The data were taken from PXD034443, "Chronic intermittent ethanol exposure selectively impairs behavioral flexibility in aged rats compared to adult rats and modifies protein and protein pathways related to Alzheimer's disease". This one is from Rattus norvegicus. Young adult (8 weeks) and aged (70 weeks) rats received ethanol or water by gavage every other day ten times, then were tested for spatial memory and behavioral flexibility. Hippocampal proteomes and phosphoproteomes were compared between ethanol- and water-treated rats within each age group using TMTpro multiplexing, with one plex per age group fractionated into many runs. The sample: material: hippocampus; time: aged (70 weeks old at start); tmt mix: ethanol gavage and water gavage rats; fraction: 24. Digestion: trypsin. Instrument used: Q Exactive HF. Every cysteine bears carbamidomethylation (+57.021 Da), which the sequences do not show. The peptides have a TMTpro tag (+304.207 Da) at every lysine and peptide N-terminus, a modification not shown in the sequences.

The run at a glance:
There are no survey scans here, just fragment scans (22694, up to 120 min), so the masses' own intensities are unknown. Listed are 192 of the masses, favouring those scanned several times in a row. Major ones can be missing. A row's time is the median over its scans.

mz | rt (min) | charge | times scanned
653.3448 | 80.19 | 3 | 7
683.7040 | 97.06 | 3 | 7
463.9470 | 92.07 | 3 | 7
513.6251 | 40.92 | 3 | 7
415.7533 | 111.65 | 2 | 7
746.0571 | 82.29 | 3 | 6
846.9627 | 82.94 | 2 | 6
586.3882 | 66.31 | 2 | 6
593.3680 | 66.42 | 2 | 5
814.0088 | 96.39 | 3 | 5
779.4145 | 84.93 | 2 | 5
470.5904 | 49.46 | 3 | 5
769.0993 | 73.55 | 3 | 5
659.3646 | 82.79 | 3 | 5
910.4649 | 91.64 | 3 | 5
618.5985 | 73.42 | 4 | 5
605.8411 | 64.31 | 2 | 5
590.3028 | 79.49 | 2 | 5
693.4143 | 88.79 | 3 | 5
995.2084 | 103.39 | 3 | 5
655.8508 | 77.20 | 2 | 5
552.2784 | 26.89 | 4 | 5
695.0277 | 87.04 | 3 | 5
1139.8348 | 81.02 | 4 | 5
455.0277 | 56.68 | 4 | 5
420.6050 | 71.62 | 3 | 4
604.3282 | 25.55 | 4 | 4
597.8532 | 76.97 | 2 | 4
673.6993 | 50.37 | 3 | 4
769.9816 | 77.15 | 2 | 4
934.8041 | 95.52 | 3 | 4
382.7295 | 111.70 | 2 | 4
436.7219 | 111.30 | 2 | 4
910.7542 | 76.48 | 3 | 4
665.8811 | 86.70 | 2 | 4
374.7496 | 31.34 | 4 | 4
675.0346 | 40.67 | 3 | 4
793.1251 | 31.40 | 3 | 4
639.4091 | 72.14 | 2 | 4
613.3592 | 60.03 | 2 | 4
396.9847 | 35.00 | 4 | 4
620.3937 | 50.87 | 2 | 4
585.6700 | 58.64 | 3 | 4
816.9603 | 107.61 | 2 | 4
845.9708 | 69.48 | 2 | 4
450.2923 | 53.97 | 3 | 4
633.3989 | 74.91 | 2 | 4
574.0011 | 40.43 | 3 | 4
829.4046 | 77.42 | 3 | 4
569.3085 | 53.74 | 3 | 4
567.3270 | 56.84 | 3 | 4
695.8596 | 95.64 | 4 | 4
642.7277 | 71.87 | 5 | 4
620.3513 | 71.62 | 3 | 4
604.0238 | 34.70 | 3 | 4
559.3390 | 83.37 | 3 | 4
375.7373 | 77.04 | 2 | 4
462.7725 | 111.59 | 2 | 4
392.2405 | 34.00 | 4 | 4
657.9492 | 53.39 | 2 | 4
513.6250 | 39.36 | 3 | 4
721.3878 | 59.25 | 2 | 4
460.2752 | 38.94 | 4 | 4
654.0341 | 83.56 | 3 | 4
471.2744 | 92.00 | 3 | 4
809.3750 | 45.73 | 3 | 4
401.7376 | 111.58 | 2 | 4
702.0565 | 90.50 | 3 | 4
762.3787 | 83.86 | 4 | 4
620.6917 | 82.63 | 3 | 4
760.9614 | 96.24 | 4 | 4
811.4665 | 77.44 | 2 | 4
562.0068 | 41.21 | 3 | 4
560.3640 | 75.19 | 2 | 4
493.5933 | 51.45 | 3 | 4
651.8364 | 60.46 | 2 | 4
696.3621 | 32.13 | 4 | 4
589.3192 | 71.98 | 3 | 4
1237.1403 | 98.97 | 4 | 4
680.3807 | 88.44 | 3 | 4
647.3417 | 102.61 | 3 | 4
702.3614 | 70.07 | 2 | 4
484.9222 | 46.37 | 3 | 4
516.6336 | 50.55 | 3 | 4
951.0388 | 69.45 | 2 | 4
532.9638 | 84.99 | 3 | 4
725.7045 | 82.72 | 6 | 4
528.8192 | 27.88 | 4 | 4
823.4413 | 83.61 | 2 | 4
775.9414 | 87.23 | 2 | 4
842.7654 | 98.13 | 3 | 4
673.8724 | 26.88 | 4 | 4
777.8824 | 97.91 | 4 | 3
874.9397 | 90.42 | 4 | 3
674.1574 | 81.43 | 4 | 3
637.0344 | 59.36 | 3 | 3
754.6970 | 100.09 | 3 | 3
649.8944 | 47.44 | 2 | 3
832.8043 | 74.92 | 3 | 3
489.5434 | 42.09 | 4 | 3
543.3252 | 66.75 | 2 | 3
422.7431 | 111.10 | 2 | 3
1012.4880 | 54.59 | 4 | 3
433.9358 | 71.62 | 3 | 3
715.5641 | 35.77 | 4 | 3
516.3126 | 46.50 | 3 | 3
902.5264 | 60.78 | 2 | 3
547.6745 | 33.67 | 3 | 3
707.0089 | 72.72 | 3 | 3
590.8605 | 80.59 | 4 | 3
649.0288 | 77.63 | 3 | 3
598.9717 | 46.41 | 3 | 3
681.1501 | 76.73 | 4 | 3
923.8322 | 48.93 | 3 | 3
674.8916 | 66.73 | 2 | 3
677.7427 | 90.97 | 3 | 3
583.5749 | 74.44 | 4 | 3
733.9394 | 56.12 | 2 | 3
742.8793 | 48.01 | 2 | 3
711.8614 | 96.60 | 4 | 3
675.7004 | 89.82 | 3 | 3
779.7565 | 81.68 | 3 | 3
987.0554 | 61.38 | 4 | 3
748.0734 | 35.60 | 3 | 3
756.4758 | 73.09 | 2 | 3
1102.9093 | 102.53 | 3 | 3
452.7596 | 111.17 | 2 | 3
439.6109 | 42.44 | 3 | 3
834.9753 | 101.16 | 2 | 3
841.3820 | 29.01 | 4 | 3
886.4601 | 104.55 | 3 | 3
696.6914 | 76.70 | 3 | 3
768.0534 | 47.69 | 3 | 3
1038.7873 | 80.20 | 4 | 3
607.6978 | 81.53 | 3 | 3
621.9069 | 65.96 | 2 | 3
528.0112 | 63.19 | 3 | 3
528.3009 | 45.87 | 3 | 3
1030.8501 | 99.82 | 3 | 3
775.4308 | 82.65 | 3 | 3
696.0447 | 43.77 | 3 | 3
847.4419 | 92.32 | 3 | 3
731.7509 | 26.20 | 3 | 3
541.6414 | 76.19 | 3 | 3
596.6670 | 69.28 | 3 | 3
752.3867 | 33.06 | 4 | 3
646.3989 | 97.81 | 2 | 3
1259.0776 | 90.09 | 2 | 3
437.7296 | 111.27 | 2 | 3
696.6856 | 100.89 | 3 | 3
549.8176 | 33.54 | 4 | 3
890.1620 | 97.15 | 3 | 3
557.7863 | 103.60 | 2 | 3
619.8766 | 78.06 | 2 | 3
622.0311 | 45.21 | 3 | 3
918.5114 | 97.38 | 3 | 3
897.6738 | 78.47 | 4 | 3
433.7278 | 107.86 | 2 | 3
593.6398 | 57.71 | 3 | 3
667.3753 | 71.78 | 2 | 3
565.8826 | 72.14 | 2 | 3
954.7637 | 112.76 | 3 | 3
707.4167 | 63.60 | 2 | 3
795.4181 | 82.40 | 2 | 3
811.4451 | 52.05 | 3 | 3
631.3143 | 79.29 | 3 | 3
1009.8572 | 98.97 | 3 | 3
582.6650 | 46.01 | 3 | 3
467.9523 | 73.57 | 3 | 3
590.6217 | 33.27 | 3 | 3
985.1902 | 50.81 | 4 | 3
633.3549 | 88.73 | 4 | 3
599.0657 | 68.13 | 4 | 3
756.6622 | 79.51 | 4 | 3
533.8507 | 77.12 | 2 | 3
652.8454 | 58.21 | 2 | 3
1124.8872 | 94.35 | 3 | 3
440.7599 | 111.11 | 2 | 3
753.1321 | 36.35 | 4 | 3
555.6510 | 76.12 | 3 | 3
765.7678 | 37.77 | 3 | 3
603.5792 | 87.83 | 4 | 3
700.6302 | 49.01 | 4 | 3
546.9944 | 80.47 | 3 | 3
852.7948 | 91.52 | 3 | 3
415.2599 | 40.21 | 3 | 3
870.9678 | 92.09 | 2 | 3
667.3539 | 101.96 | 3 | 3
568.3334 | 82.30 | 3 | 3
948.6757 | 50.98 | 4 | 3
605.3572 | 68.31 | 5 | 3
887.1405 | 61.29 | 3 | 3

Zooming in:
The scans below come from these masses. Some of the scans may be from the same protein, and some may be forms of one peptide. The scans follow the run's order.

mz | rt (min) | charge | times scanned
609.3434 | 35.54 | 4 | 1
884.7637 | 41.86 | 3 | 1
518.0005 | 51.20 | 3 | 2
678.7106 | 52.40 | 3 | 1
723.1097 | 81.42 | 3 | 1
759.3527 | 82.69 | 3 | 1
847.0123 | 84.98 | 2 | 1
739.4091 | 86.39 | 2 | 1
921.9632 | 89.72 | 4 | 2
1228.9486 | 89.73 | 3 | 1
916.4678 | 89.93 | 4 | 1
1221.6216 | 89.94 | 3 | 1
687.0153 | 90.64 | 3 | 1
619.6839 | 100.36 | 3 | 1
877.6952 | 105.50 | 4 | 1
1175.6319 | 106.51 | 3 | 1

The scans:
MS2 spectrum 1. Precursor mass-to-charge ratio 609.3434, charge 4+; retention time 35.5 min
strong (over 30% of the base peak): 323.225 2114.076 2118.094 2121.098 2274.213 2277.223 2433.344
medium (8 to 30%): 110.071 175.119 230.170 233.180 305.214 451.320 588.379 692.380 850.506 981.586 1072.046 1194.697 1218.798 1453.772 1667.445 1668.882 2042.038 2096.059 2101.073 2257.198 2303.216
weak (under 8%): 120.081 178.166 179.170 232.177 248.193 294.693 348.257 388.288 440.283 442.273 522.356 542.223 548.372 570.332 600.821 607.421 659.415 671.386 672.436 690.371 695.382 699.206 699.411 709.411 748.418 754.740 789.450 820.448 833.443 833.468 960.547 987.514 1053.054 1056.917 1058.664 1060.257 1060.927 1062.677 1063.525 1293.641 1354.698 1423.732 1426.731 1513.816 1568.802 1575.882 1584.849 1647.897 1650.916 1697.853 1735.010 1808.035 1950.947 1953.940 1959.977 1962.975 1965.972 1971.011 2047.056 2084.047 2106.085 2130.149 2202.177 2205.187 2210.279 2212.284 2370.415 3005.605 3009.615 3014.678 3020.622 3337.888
First choice: KEDVNFQDNEKR
Confidence: 90%
Protein: Ankyrin repeat domain 28 (Ankrd28, A0A8I6APS9)
Explained peaks: 120.081 -> F immonium, 175.119 -> y1, 305.214 -> cleaved tag, 607.421 -> y2, 671.386 -> b6++, 850.506 -> y4, 981.586 -> b3, 1194.697 -> b5, 1354.698 -> y8, 1453.772 -> y9, 1568.802 -> y10, 1584.849 -> b8, 1697.853 -> y11

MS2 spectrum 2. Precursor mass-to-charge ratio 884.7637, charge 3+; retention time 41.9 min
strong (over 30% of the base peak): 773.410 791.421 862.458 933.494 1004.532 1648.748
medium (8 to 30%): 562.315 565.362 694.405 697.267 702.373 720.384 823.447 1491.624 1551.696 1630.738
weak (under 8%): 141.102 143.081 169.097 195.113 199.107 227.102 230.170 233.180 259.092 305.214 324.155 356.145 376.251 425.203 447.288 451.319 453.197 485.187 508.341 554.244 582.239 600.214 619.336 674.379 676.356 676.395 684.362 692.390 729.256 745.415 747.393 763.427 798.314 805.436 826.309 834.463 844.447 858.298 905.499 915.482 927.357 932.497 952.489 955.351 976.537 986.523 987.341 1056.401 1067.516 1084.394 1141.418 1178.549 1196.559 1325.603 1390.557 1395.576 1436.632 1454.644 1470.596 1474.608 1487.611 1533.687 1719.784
First choice: AADGTAAAAPPEEEDEEEGGK
Confidence: 99%
Protein: FERM, ARHGEF and pleckstrin domain-containing protein 1 (Farp1, F1LYQ8)
Explained peaks: 141.102 -> int AP-CO, 143.081 -> int AA, 169.097 -> int AP, 195.113 -> int PP, 199.107 -> int PE-CO, 227.102 -> int PE, 259.092 -> int EE, 305.214 -> cleaved tag, 324.155 -> int PPE, 356.145 -> int PEE, 376.251 -> b1, 447.288 -> b2, 451.319 -> y1, 453.197 -> int PPEE, 485.187 -> int PEEE, 508.341 -> y2, 562.315 -> b3, 565.362 -> y3, 582.239 -> int PPEEE, 600.214 -> int PEEED, 619.336 -> b4, 676.395 -> y4-H2O, 692.390 -> a5, 694.405 -> y4, 697.267 -> int PPEEED, 702.373 -> b5-H2O, 720.384 -> b5, 729.256 -> int PEEEDE, 763.427 -> a6, 773.410 -> b6-H2O, 791.421 -> b6, 805.436 -> y5-H2O, 823.447 -> y5, 834.463 -> a7, 844.447 -> b7-H2O, 862.458 -> b7, 905.499 -> a8, 915.482 -> b8-H2O, 933.494 -> b8, 952.489 -> y6, 976.537 -> a9, 986.523 -> b9-H2O, 1004.532 -> b9, 1067.516 -> y7, 1178.549 -> y8-H2O, 1196.559 -> y8, 1325.603 -> y9, 1436.632 -> y10-H2O, 1454.644 -> y10, 1533.687 -> y11-H2O, 1551.696 -> y11, 1630.738 -> y12-H2O, 1648.748 -> y12, 1719.784 -> y13

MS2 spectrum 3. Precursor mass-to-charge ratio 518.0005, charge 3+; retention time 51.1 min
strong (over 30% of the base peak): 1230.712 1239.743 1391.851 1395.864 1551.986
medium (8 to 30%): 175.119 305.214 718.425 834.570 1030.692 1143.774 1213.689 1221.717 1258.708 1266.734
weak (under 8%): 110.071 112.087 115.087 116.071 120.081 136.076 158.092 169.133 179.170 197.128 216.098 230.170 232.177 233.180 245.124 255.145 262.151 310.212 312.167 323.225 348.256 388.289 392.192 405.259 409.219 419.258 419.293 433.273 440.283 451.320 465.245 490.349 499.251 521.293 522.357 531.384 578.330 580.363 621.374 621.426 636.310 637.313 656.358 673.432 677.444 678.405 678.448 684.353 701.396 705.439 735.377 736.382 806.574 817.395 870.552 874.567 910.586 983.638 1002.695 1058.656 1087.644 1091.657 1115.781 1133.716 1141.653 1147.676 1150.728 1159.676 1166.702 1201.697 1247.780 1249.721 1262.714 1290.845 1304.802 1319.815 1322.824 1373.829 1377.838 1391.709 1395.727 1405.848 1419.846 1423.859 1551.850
First choice: PKPVLFSR
Confidence: 90%
Protein: FERM, ARHGEF and pleckstrin domain-containing protein 1 (Farp1, F1LYQ8)
Explained peaks: 112.087 -> R-NH3 immonium, 120.081 -> F immonium, 158.092 -> y1-NH3, 175.119 -> y1, 245.124 -> y2-NH3, 262.151 -> y2, 305.214 -> cleaved tag, 392.192 -> y3-NH3, 409.219 -> y3, 621.374 -> y5, 701.396 -> y6-NH3, 718.425 -> y6, 806.574 -> a2, 834.570 -> b2, 1002.695 -> a4, 1030.692 -> b4, 1115.781 -> a5, 1143.774 -> b5, 1150.728 -> y7, 1290.845 -> b6, 1551.986 -> precursor

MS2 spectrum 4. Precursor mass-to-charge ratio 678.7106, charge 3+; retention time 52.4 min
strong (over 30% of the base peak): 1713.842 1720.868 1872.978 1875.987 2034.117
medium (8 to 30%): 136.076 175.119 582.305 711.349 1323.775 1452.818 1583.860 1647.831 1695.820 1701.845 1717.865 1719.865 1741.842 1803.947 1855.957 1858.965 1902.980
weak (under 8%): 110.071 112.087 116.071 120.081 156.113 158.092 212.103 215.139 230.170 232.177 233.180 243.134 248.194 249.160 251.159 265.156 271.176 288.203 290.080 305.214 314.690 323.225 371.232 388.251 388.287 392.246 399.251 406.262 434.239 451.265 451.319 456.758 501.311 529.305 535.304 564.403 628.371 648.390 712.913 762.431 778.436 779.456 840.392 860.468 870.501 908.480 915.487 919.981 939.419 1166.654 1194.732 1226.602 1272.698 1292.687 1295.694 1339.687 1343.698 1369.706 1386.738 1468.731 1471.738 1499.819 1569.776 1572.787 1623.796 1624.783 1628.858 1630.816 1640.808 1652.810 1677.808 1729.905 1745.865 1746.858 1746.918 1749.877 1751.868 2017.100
First choice: TELNKEEMYIR
Confidence: 99%
Protein: Dedicator of cytokinesis protein 4 (Dock4, A0A8I5ZNR8)
Explained peaks: 112.087 -> R-NH3 immonium, 136.076 -> Y immonium, 158.092 -> y1-NH3, 175.119 -> y1, 271.176 -> y2-NH3, 288.203 -> y2, 305.214 -> cleaved tag, 406.262 -> b1, 434.239 -> y3-NH3, 451.265 -> y3, 535.304 -> b2, 582.305 -> y4, 648.390 -> b3, 711.349 -> y5, 762.431 -> b4, 840.392 -> y6, 1194.732 -> b5, 1272.698 -> y7, 1323.775 -> b6, 1369.706 -> y8-NH3, 1386.738 -> y8, 1452.818 -> b7, 1499.819 -> y9, 1583.860 -> b8, 1628.858 -> y10, 1729.905 -> b9-NH3, 1746.918 -> b9, 2034.117 -> precursor

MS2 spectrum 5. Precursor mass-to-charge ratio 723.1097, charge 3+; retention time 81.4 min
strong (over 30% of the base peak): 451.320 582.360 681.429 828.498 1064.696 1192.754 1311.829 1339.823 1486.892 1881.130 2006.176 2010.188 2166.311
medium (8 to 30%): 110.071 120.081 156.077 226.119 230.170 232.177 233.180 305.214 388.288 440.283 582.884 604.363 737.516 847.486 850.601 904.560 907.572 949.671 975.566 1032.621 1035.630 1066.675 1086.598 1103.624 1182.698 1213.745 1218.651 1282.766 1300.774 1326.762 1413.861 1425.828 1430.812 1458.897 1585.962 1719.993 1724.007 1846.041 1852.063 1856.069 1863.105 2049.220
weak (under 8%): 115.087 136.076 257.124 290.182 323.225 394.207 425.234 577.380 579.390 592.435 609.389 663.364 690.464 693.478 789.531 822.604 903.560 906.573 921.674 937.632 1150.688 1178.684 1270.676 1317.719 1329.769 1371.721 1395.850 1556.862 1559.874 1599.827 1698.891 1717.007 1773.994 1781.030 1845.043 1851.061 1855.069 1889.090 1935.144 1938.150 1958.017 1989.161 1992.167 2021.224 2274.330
First choice: KLVDQFFVMK
Confidence: 99%
Protein: Dedicator of cytokinesis protein 4 (Dock4, A0A8I5ZNR8)
Explained peaks: 120.081 -> F immonium, 305.214 -> cleaved tag, 451.320 -> y1, 582.360 -> y2, 681.429 -> y3, 737.516 -> b1, 822.604 -> a2, 828.498 -> y4, 850.601 -> b2, 921.674 -> a3, 949.671 -> b3, 975.566 -> y5, 1064.696 -> b4, 1086.598 -> y6-NH3, 1103.624 -> y6, 1192.754 -> b5, 1218.651 -> y7, 1311.829 -> a6, 1317.719 -> y8, 1339.823 -> b6, 1430.812 -> y9, 1458.897 -> a7, 1486.892 -> b7, 1585.962 -> b8, 1717.007 -> b9

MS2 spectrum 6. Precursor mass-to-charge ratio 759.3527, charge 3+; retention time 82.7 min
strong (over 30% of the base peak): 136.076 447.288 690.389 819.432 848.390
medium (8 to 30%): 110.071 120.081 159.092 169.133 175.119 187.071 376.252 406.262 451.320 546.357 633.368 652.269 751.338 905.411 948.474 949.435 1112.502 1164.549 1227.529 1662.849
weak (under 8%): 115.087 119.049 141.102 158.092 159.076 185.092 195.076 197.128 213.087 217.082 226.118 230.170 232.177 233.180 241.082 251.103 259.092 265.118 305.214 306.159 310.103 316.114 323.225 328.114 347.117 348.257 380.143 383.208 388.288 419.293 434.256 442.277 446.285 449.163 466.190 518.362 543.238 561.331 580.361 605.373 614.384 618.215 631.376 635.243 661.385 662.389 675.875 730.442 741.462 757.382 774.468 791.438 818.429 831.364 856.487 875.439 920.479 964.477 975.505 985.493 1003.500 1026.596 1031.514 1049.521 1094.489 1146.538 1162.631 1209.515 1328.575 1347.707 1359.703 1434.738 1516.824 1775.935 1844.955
First choice: AAWGEETDYTPVWCMR
Confidence: 99%
Protein: Uroporphyrinogen decarboxylase (Urod, A0A9K3Y7K6)
Explained peaks: 136.076 -> Y immonium, 158.092 -> y1-NH3, 159.076 -> int GE-CO, 159.092 -> W immonium, 169.133 -> int PV-CO, 175.119 -> y1, 187.071 -> int GE, 197.128 -> int PV, 217.082 -> int TD, 241.082 -> int EE-H2O, 259.092 -> int EE, 265.118 -> int YT, 305.214 -> cleaved tag, 306.159 -> y2, 316.114 -> int GEE, 347.117 -> int WC, 348.257 -> a1, 376.252 -> b1, 380.143 -> int TDY, 383.208 -> int PVW, 419.293 -> a2, 447.288 -> b2, 449.163 -> y3-NH3, 466.190 -> y3, 543.238 -> int PVWC, 605.373 -> a3, 633.368 -> b3, 635.243 -> y4-NH3, 652.269 -> y4, 690.389 -> b4, 751.338 -> y5, 791.438 -> a5, 819.432 -> b5, 831.364 -> y6-NH3, 848.390 -> y6, 920.479 -> a6, 948.474 -> b6, 949.435 -> y7, 1031.514 -> b7-H2O, 1049.521 -> b7, 1094.489 -> y8-H2O, 1112.502 -> y8, 1146.538 -> b8-H2O, 1164.549 -> b8, 1209.515 -> y9-H2O, 1227.529 -> y9, 1328.575 -> y10

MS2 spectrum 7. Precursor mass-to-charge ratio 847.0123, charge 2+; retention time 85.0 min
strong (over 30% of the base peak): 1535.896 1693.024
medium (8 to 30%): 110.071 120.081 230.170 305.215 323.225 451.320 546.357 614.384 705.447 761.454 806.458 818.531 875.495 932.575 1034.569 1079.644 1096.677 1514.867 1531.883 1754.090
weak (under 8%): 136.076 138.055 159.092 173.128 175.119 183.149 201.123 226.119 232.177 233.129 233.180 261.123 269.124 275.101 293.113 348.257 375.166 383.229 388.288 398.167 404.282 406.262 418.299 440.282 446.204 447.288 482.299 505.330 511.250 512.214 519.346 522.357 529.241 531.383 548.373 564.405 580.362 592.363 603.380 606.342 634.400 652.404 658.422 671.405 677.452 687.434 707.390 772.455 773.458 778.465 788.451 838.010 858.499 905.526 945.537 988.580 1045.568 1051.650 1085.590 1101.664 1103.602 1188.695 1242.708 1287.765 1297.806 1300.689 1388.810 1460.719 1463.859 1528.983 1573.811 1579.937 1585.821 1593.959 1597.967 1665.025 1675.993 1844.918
First choice: TVSLLNFYK
Confidence: 99%
Protein: Dedicator of cytokinesis protein 4 (Dock4, A0A8I5ZNR8)
Explained peaks: 120.081 -> F immonium, 136.076 -> Y immonium, 305.215 -> cleaved tag, 406.262 -> b1, 451.320 -> y1, 505.330 -> b2, 592.363 -> b3, 614.384 -> y2, 677.452 -> a4, 687.434 -> b4-H2O, 705.447 -> b4, 761.454 -> y3, 818.531 -> b5, 838.010 -> precursor-H2O++, 875.495 -> y4, 932.575 -> b6, 988.580 -> y5, 1051.650 -> a7, 1079.644 -> b7, 1101.664 -> y6, 1188.695 -> y7, 1242.708 -> b8, 1287.765 -> y8, 1693.024 -> precursor

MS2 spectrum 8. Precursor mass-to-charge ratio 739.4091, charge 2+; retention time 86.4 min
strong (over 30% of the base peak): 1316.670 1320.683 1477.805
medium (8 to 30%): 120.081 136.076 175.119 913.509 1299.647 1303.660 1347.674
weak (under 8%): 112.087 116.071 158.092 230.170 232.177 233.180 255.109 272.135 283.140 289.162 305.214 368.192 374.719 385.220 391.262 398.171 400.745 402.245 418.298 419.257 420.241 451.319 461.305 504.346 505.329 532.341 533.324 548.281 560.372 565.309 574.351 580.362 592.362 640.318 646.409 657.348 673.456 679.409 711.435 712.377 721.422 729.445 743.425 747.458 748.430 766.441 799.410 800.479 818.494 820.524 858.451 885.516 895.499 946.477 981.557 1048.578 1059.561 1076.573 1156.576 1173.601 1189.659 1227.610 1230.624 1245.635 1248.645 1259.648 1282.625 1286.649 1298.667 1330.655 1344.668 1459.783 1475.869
First choice: NIFSFYLNR
Confidence: 99%
Protein: Cathepsin D (Ctsd, A6HY44)
Explained peaks: 112.087 -> R-NH3 immonium, 120.081 -> F immonium, 136.076 -> Y immonium, 158.092 -> y1-NH3, 175.119 -> y1, 272.135 -> y2-NH3, 289.162 -> y2, 305.214 -> cleaved tag, 385.220 -> y3-NH3, 391.262 -> a1, 398.171 -> int SFY, 402.245 -> y3, 419.257 -> b1, 504.346 -> a2, 532.341 -> b2, 548.281 -> y4-NH3, 565.309 -> y4, 679.409 -> b3, 712.377 -> y5, 748.430 -> b4-H2O, 766.441 -> b4, 799.410 -> y6, 885.516 -> a5, 895.499 -> b5-H2O, 913.509 -> b5, 946.477 -> y7, 1048.578 -> a6, 1059.561 -> y8, 1076.573 -> b6, 1189.659 -> b7, 1477.805 -> precursor
Probable second peptide in the scan: DLLTAYYDVDYEK (3+), giving 451.319 -> y1, 533.324 -> b2, 580.362 -> y2, 646.409 -> b3, 743.425 -> y3, 747.458 -> b4, 818.494 -> b5, 858.451 -> y4, 981.557 -> b6, 1259.648 -> b8

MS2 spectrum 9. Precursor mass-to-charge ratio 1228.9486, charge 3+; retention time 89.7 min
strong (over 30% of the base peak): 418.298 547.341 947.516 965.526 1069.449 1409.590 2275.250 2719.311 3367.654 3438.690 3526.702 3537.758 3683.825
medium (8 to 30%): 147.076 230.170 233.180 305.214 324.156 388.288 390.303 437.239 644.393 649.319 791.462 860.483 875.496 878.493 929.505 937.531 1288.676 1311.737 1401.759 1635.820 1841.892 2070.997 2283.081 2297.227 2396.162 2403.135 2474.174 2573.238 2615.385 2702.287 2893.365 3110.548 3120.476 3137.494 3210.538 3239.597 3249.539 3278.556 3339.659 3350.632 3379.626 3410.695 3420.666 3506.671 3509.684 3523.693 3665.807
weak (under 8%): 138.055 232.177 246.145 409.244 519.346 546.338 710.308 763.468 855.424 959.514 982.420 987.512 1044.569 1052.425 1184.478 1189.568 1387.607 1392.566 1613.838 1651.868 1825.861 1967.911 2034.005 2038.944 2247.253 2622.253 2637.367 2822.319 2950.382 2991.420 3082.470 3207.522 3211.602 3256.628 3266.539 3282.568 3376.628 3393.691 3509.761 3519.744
First choice: IEPFSSPPELPDVMKPQDSGGSANEQAVQ with a sodium ion in place of a proton (+21.982 Da) (unlocalised)
Confidence: 90%
Protein: Elongin-B (Elob, P62870)
Explained peaks: 147.076 -> y1, 246.145 -> y2, 305.214 -> cleaved tag, 324.156 -> int PPE, 390.303 -> a1, 418.298 -> b1, 437.239 -> int PPEL, 519.346 -> a2, 547.341 -> b2, 644.393 -> b3, 649.319 -> int PPELPD, 710.308 -> y6, 763.468 -> a4, 791.462 -> b4, 860.483 -> b5-H2O, 875.496 -> int PDVMK, 878.493 -> b5, 937.531 -> a6, 947.516 -> b6-H2O, 965.526 -> b6, 982.420 -> y10, 1044.569 -> b7-H2O, 1052.425 -> y11-NH3, 1069.449 -> y11, 1184.478 -> y12, 1288.676 -> b9, 1392.566 -> y14-NH3, 1401.759 -> b10, 1409.590 -> y14, 1613.838 -> b12, 1841.892 -> y15, 2702.287 -> y23-H2O, 3120.476 -> y27-H2O, 3249.539 -> y28-H2O, 3350.632 -> b26-H2O

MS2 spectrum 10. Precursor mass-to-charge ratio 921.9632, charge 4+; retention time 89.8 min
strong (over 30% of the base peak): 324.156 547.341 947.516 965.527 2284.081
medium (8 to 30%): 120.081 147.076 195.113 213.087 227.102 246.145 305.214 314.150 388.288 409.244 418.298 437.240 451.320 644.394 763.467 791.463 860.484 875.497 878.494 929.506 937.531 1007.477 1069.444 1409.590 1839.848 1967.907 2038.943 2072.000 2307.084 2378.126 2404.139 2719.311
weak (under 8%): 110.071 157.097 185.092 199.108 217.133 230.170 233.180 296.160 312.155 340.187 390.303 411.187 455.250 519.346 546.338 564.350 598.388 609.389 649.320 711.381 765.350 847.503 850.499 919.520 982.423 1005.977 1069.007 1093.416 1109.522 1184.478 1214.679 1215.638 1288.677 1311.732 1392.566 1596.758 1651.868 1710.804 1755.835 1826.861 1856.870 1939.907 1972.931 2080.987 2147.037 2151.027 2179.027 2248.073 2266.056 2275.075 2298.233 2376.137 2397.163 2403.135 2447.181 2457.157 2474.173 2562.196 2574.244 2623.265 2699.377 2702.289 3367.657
Same neutral mass as scan 9, in a different charge state and at about the same time. Shared peaks include that scan's b6, b9, y1, y2, y10, y11, y12 and y14.
First choice: IEPFSSPPELPDVMKPQDSGGSANEQAVQ and a sodium ion in place of a proton (+21.982 Da), position not fixed by the fragments
Confidence: 90%
Protein: Elongin-B (Elob, P62870)
Explained peaks: 120.081 -> F immonium, 147.076 -> y1, 157.097 -> int SP-CO, 185.092 -> int SP, 195.113 -> int PP, 199.108 -> int EP-CO, 213.087 -> int PD, 227.102 -> int EP, 246.145 -> y2, 305.214 -> cleaved tag, 312.155 -> int PDV, 324.156 -> int PPE, 340.187 -> int PEL, 390.303 -> a1, 411.187 -> int SPPE, 418.298 -> b1, 437.240 -> int PPEL, 519.346 -> a2, 547.341 -> b2, 564.350 -> int MK, 644.394 -> b3, 649.320 -> int PPELPD, 763.467 -> a4, 791.463 -> b4, 850.499 -> a5, 860.484 -> b5-H2O, 875.497 -> int PDVMK, 878.494 -> b5, 937.531 -> a6, 947.516 -> b6-H2O, 965.527 -> b6, 982.423 -> y10, 1069.444 -> y11, 1184.478 -> y12, 1288.677 -> b9, 1392.566 -> y14-NH3, 1409.590 -> y14, 1972.931 -> y16, 2072.000 -> y17, 2266.056 -> y19-H2O, 2284.081 -> y19, 2397.163 -> y20, 2623.265 -> y22, 2702.289 -> y23-H2O

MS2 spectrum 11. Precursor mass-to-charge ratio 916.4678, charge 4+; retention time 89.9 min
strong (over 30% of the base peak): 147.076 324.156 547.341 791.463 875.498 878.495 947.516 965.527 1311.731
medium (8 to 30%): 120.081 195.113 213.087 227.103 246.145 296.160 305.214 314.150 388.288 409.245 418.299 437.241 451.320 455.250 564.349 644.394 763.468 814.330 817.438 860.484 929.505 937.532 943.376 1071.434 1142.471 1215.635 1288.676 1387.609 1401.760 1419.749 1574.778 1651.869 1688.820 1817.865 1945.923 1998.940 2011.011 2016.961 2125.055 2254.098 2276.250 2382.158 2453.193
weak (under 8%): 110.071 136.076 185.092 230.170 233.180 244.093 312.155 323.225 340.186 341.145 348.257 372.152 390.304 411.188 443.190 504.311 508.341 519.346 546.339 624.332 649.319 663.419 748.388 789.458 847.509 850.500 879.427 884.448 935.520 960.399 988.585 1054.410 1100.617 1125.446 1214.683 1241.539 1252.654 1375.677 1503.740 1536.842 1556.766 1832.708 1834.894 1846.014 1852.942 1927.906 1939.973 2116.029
Against scan 10, the neutral mass is about 21.98 Da lighter. Shared peaks include that scan's b2, b3, b4, b5, b6, b9, y1 and y2. Moved by the same mass: scan 10's y14 to 1387.609.
First choice: IEPFSSPPELPDVMKPQDSGGSANEQAVQ
Confidence: 90%
Protein: Elongin-B (Elob, P62870)
Explained peaks: 120.081 -> F immonium, 147.076 -> y1, 185.092 -> int SP, 195.113 -> int PP, 213.087 -> int PD, 227.103 -> int EP, 244.093 -> int QD, 246.145 -> y2, 305.214 -> cleaved tag, 312.155 -> int PDV, 324.156 -> int PPE, 340.186 -> int PEL, 341.145 -> int PQD, 372.152 -> int NEQ, 390.304 -> a1, 411.188 -> int SPPE, 418.299 -> b1, 437.241 -> int PPEL, 443.190 -> int ANEQ, 519.346 -> a2, 547.341 -> b2, 564.349 -> int MK, 644.394 -> b3, 649.319 -> int PPELPD, 663.419 -> int VMK, 763.468 -> a4, 789.458 -> int MKPQ, 791.463 -> b4, 850.500 -> a5, 860.484 -> b5-H2O, 875.498 -> int PDVMK, 878.495 -> b5, 937.532 -> a6, 947.516 -> b6-H2O, 965.527 -> b6, 1288.676 -> b9, 1387.609 -> y14, 1401.760 -> b10, 2276.250 -> b15

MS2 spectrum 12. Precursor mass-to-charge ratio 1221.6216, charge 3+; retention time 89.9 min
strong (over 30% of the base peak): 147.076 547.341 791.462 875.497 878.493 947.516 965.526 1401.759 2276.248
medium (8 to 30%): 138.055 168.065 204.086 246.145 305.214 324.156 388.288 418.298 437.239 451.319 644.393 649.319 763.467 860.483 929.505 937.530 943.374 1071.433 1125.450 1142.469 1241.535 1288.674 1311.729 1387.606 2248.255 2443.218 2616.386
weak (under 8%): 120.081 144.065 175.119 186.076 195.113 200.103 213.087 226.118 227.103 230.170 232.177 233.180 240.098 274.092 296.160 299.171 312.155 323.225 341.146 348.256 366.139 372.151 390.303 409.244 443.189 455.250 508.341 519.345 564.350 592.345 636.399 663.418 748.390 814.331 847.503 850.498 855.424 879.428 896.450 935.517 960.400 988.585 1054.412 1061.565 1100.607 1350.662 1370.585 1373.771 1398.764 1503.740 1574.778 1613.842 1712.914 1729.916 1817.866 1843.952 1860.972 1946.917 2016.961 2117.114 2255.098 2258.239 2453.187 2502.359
Same neutral mass as scan 11, in a different charge state and at about the same time. Recurring here: that scan's b5, b6, b9, b10, b15, y1, y2 and y14.
First choice: IEPFSSPPELPDVMKPQDSGGSANEQAVQ
Confidence: 99%
Protein: Elongin-B (Elob, P62870)
Explained peaks: 120.081 -> F immonium, 147.076 -> y1, 195.113 -> int PP, 200.103 -> int QA, 213.087 -> int PD, 226.118 -> int PQ, 227.103 -> int EP, 246.145 -> y2, 299.171 -> y3-H2O, 305.214 -> cleaved tag, 312.155 -> int PDV, 324.156 -> int PPE, 341.146 -> int PQD, 372.151 -> int NEQ, 390.303 -> a1, 418.298 -> b1, 437.239 -> int PPEL, 443.189 -> int ANEQ, 519.345 -> a2, 547.341 -> b2, 564.350 -> int MK, 644.393 -> b3, 649.319 -> int PPELPD, 663.418 -> int VMK, 763.467 -> a4, 791.462 -> b4, 850.498 -> a5, 860.483 -> b5-H2O, 875.497 -> int PDVMK, 878.493 -> b5, 937.530 -> a6, 947.516 -> b6-H2O, 965.526 -> b6, 1288.674 -> b9, 1370.585 -> y14-NH3, 1373.771 -> a10, 1387.606 -> y14, 1401.759 -> b10, 1613.842 -> b12, 1712.914 -> b13, 1843.952 -> b14, 2248.255 -> a15, 2258.239 -> b15-H2O, 2276.248 -> b15, 2616.386 -> b18

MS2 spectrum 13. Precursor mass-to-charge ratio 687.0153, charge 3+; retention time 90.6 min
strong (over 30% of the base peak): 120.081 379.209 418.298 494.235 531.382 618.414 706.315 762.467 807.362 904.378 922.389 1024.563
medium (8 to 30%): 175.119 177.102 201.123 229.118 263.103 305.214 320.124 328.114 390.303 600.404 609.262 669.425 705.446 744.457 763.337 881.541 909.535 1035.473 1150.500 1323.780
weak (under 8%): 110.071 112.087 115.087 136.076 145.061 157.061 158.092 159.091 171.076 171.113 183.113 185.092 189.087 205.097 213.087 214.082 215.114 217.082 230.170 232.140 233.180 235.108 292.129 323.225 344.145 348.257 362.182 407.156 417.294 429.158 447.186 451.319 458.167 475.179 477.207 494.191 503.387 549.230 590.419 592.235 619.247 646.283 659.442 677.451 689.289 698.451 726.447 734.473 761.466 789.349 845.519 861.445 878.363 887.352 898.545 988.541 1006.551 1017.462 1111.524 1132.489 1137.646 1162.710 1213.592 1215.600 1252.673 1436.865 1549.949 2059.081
First choice: LLSSGFDIDTPDDFGR
Confidence: 99%
Protein: Ankyrin repeat domain 28 (Ankrd28, A0A8I6APS9)
Explained peaks: 112.087 -> R-NH3 immonium, 120.081 -> F immonium, 145.061 -> int SG, 158.092 -> y1-NH3, 175.119 -> y1, 177.102 -> int GF-CO, 183.113 -> int LS-H2O, 185.092 -> int PD-CO, 189.087 -> int DT-CO, 201.123 -> int LS, 205.097 -> int GF, 213.087 -> int PD, 215.114 -> y2-NH3, 217.082 -> int DT, 229.118 -> int DI, 232.140 -> y2, 235.108 -> int FD-CO, 263.103 -> int FD, 292.129 -> int SGF, 305.214 -> cleaved tag, 320.124 -> int GFD, 328.114 -> int PDD, 344.145 -> int DID, 362.182 -> y3-NH3, 379.209 -> y3, 390.303 -> a1, 407.156 -> int SGFD, 418.298 -> b1, 429.158 -> int DTPD, 475.179 -> int PDDF, 477.207 -> y4-NH3, 494.235 -> y4, 503.387 -> a2, 531.382 -> b2, 590.419 -> a3, 592.235 -> y5-NH3, 600.404 -> b3-H2O, 609.262 -> y5, 618.414 -> b3, 677.451 -> a4, 689.289 -> y6-NH3, 705.446 -> b4, 706.315 -> y6, 734.473 -> a5, 744.457 -> b5-H2O, 762.467 -> b5, 789.349 -> y7-H2O, 807.362 -> y7, 881.541 -> a6, 904.378 -> y8-H2O, 909.535 -> b6, 922.389 -> y8, 1006.551 -> b7-H2O, 1017.462 -> y9-H2O, 1024.563 -> b7, 1035.473 -> y9, 1132.489 -> y10-H2O, 1137.646 -> b8, 1150.500 -> y10, 1252.673 -> b9

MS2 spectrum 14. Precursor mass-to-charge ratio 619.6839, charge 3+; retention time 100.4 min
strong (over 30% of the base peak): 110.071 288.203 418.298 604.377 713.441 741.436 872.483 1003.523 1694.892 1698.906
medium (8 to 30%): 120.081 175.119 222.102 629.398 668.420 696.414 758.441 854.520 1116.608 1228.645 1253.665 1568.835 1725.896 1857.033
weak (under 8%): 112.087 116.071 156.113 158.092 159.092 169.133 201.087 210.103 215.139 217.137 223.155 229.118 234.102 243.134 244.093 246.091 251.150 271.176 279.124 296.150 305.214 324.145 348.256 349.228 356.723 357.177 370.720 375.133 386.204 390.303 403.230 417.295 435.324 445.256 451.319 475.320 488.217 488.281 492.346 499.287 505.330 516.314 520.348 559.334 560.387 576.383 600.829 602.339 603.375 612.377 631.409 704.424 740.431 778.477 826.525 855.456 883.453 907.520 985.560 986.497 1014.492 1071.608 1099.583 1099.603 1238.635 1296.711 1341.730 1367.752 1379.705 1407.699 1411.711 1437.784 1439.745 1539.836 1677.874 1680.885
First choice: LWHIMNEILDLR
Confidence: 99%
Protein: Dedicator of cytokinesis protein 4 (Dock4, A0A8I5ZNR8)
Explained peaks: 110.071 -> H immonium, 112.087 -> R-NH3 immonium, 158.092 -> y1-NH3, 159.092 -> W immonium, 175.119 -> y1, 215.139 -> int EI-CO, 223.155 -> int HI-CO, 229.118 -> int LD, 243.134 -> int EI, 244.093 -> int NE, 246.091 -> int MN, 251.150 -> int HI, 271.176 -> y2-NH3, 288.203 -> y2, 296.150 -> int WH-CO, 305.214 -> cleaved tag, 324.145 -> int WH, 357.177 -> int NEI, 370.720 -> y6-H2O++, 375.133 -> int MNE, 386.204 -> y3-NH3, 390.303 -> a1, 403.230 -> y3, 418.298 -> b1, 488.217 -> int IMNE, 499.287 -> y4-NH3, 516.314 -> y4, 576.383 -> a2, 604.377 -> b2, 612.377 -> y5-NH3, 629.398 -> y5, 713.441 -> a3, 740.431 -> y6-H2O, 741.436 -> b3, 758.441 -> y6, 826.525 -> a4, 854.520 -> b4, 855.456 -> y7-NH3, 872.483 -> y7, 985.560 -> b5, 986.497 -> y8-NH3, 1003.523 -> y8, 1071.608 -> a6, 1099.583 -> y9-NH3, 1099.603 -> b6, 1116.608 -> y9, 1228.645 -> b7, 1253.665 -> y10, 1341.730 -> b8, 1437.784 -> b9-NH3, 1439.745 -> y11, 1857.033 -> precursor

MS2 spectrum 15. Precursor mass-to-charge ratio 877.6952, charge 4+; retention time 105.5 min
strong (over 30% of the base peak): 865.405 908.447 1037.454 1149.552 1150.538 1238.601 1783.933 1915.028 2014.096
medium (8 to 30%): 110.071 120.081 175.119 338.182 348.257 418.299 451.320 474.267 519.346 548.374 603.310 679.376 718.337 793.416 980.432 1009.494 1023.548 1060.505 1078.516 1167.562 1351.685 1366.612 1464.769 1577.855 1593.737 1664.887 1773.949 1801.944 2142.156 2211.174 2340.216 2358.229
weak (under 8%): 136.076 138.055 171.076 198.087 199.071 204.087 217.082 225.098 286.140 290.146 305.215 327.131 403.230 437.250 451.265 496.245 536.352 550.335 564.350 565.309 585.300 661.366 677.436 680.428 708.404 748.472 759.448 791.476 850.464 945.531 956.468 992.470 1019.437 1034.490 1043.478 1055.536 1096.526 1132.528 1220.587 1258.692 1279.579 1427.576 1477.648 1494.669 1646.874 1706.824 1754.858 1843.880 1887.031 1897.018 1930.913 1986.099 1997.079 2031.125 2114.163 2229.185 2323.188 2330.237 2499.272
First choice: LTCNDTSAALLISHIVQSEIGDFDEALDR
Confidence: 99%
Protein: FERM, ARHGEF and pleckstrin domain-containing protein 1 (Farp1, F1LYQ8)
Explained peaks: 110.071 -> H immonium, 120.081 -> F immonium, 175.119 -> y1, 199.071 -> int DT-H2O, 217.082 -> int DT, 225.098 -> int SH, 286.140 -> int IGD, 290.146 -> y2, 305.215 -> cleaved tag, 338.182 -> int ISH, 403.230 -> y3, 418.299 -> b1, 437.250 -> int SHIV, 451.265 -> int LISH, 474.267 -> y4, 519.346 -> b2, 585.300 -> y5-H2O, 603.310 -> y5, 661.366 -> b3-H2O, 679.376 -> b3, 718.337 -> y6, 793.416 -> b4, 865.405 -> y7, 908.447 -> b5, 980.432 -> y8, 992.470 -> b6-NH3, 1009.494 -> b6, 1019.437 -> y9-H2O, 1037.454 -> y9, 1078.516 -> b7-H2O, 1096.526 -> b7, 1132.528 -> y10-H2O, 1149.552 -> b8-H2O, 1150.538 -> y10, 1167.562 -> b8, 1220.587 -> b9-H2O, 1238.601 -> b9, 1279.579 -> y11, 1351.685 -> b10, 1366.612 -> y12, 1464.769 -> b11, 1477.648 -> y13-NH3, 1494.669 -> y13, 1577.855 -> b12, 1593.737 -> y14, 1646.874 -> b13-H2O, 1664.887 -> b13, 1706.824 -> y15, 1773.949 -> a14, 1783.933 -> b14-H2O, 1801.944 -> b14, 1843.880 -> y16, 1887.031 -> a15, 1897.018 -> b15-H2O, 1915.028 -> b15, 1930.913 -> y17, 1986.099 -> a16, 1997.079 -> b16-NH3, 2014.096 -> b16, 2114.163 -> a17, 2142.156 -> b17, 2211.174 -> b18-H2O, 2229.185 -> b18, 2323.188 -> y21-H2O, 2330.237 -> a19, 2340.216 -> b19-H2O, 2358.229 -> b19, 2499.272 -> y23

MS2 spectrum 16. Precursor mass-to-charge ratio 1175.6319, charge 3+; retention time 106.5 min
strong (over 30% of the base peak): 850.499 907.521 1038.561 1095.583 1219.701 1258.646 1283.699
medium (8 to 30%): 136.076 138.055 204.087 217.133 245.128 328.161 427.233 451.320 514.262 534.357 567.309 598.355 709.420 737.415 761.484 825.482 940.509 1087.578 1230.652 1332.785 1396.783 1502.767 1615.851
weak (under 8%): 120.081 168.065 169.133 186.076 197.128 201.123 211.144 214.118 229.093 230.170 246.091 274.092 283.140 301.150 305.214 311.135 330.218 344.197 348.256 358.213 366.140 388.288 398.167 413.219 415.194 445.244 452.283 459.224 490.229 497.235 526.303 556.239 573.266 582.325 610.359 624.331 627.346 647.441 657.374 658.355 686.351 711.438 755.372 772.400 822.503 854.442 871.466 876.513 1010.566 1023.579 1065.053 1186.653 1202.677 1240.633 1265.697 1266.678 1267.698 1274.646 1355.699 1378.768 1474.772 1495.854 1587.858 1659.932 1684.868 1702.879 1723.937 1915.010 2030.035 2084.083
First choice: FDGILGMGYPFISVNNVLPVFDNLM[Oxidation]K
Confidence: 99%
Protein: Cathepsin D (Ctsd, A6HY44)
Explained peaks: 120.081 -> F immonium, 136.076 -> Y immonium, 169.133 -> int PV-CO, 197.128 -> int PV, 201.123 -> int IS, 211.144 -> int LP, 214.118 -> int VN, 217.133 -> int PF-CO, 229.093 -> int NN, 245.128 -> int PF, 246.091 -> int GMG, 283.140 -> int SVN-H2O, 301.150 -> int SVN, 305.214 -> cleaved tag, 328.161 -> int VNN, 344.197 -> int PVF, 358.213 -> int PFI, 415.194 -> int SVNN, 427.233 -> int VNNV, 445.244 -> int PFIS, 451.320 -> y1, 452.283 -> b1, 459.224 -> int PVFD, 490.229 -> int FDNL, 534.357 -> y2-CH4SO, 567.309 -> b2, 573.266 -> int PVFDN, 598.355 -> y2, 624.331 -> b3, 647.441 -> y3-CH4SO, 658.355 -> int PFISVN, 686.351 -> int PVFDNL, 709.420 -> a4, 711.438 -> y3, 737.415 -> b4, 761.484 -> y4-CH4SO, 822.503 -> a5, 825.482 -> y4, 850.499 -> b5, 876.513 -> y5-CH4SO, 907.521 -> b6, 940.509 -> y5, 1010.566 -> a7, 1023.579 -> y6-CH4SO, 1038.561 -> b7, 1087.578 -> y6, 1095.583 -> b8, 1186.653 -> y7, 1219.701 -> y8-CH4SO, 1230.652 -> a9, 1240.633 -> b9-H2O, 1258.646 -> b9, 1265.697 -> y8-H2O, 1266.678 -> y8-NH3, 1283.699 -> y8, 1332.785 -> y9-CH4SO, 1355.699 -> b10, 1378.768 -> y9-H2O, 1396.783 -> y9, 1474.772 -> a11, 1495.854 -> y10, 1502.767 -> b11, 1587.858 -> a12, 1615.851 -> b12, 1659.932 -> y12-CH4SO, 1684.868 -> b13-H2O, 1702.879 -> b13, 1723.937 -> y12, 2030.035 -> b16

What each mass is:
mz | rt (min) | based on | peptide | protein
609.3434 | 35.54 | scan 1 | KEDVNFQDNEKR | Ankrd28
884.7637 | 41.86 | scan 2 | AADGTAAAAPPEEEDEEEGGK | Farp1
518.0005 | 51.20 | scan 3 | PKPVLFSR | Farp1
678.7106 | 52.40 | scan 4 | TELNKEEMYIR | Dock4
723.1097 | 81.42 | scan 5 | KLVDQFFVMK | Dock4
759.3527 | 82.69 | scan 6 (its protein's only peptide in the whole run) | AAWGEETDYTPVWCMR | Urod (rests on one peptide)
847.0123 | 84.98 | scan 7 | TVSLLNFYK | Dock4
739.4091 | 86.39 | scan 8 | NIFSFYLNR | Ctsd
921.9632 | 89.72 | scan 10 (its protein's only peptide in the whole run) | IEPFSSPPELPDVMKPQDSGGSANEQAVQ with a sodium ion in place of a proton (+21.982 Da) (unlocalised) | Elob (rests on one peptide)
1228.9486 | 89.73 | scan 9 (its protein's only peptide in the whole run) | IEPFSSPPELPDVMKPQDSGGSANEQAVQ with a sodium ion in place of a proton (+21.982 Da) (unlocalised) | Elob (rests on one peptide)
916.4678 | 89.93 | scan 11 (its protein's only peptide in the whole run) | IEPFSSPPELPDVMKPQDSGGSANEQAVQ | Elob (rests on one peptide)
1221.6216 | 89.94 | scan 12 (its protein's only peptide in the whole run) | IEPFSSPPELPDVMKPQDSGGSANEQAVQ | Elob (rests on one peptide)
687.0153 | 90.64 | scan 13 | LLSSGFDIDTPDDFGR | Ankrd28
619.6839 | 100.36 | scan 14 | LWHIMNEILDLR | Dock4
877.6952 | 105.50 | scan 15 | LTCNDTSAALLISHIVQSEIGDFDEALDR | Farp1
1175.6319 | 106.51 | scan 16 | FDGILGMGYPFISVNNVLPVFDNLM[Oxidation]K | Ctsd

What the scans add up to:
- Scans 1 and 13: 2 peptides of Ankyrin repeat domain 28 (Ankrd28, A0A8I6APS9). These scans cover residues 56-67 and 416-431 of its 1078 residues.
- Scans 2, 3 and 15: 3 peptides of FERM, ARHGEF and pleckstrin domain-containing protein 1 (Farp1, F1LYQ8). These scans cover residues 149-177, 326-333 and 439-459 of its 1049 residues.
- Scans 4, 5, 7 and 14: 4 peptides of Dedicator of cytokinesis protein 4 (Dock4, A0A8I5ZNR8). These scans cover residues 115-126, 1191-1210 and 1584-1593 of its 1978 residues.
- Scans 8 and 16: 2 peptides of Cathepsin D (Ctsd, A6HY44). These scans cover residues 190-215 and 222-230 of its 407 residues.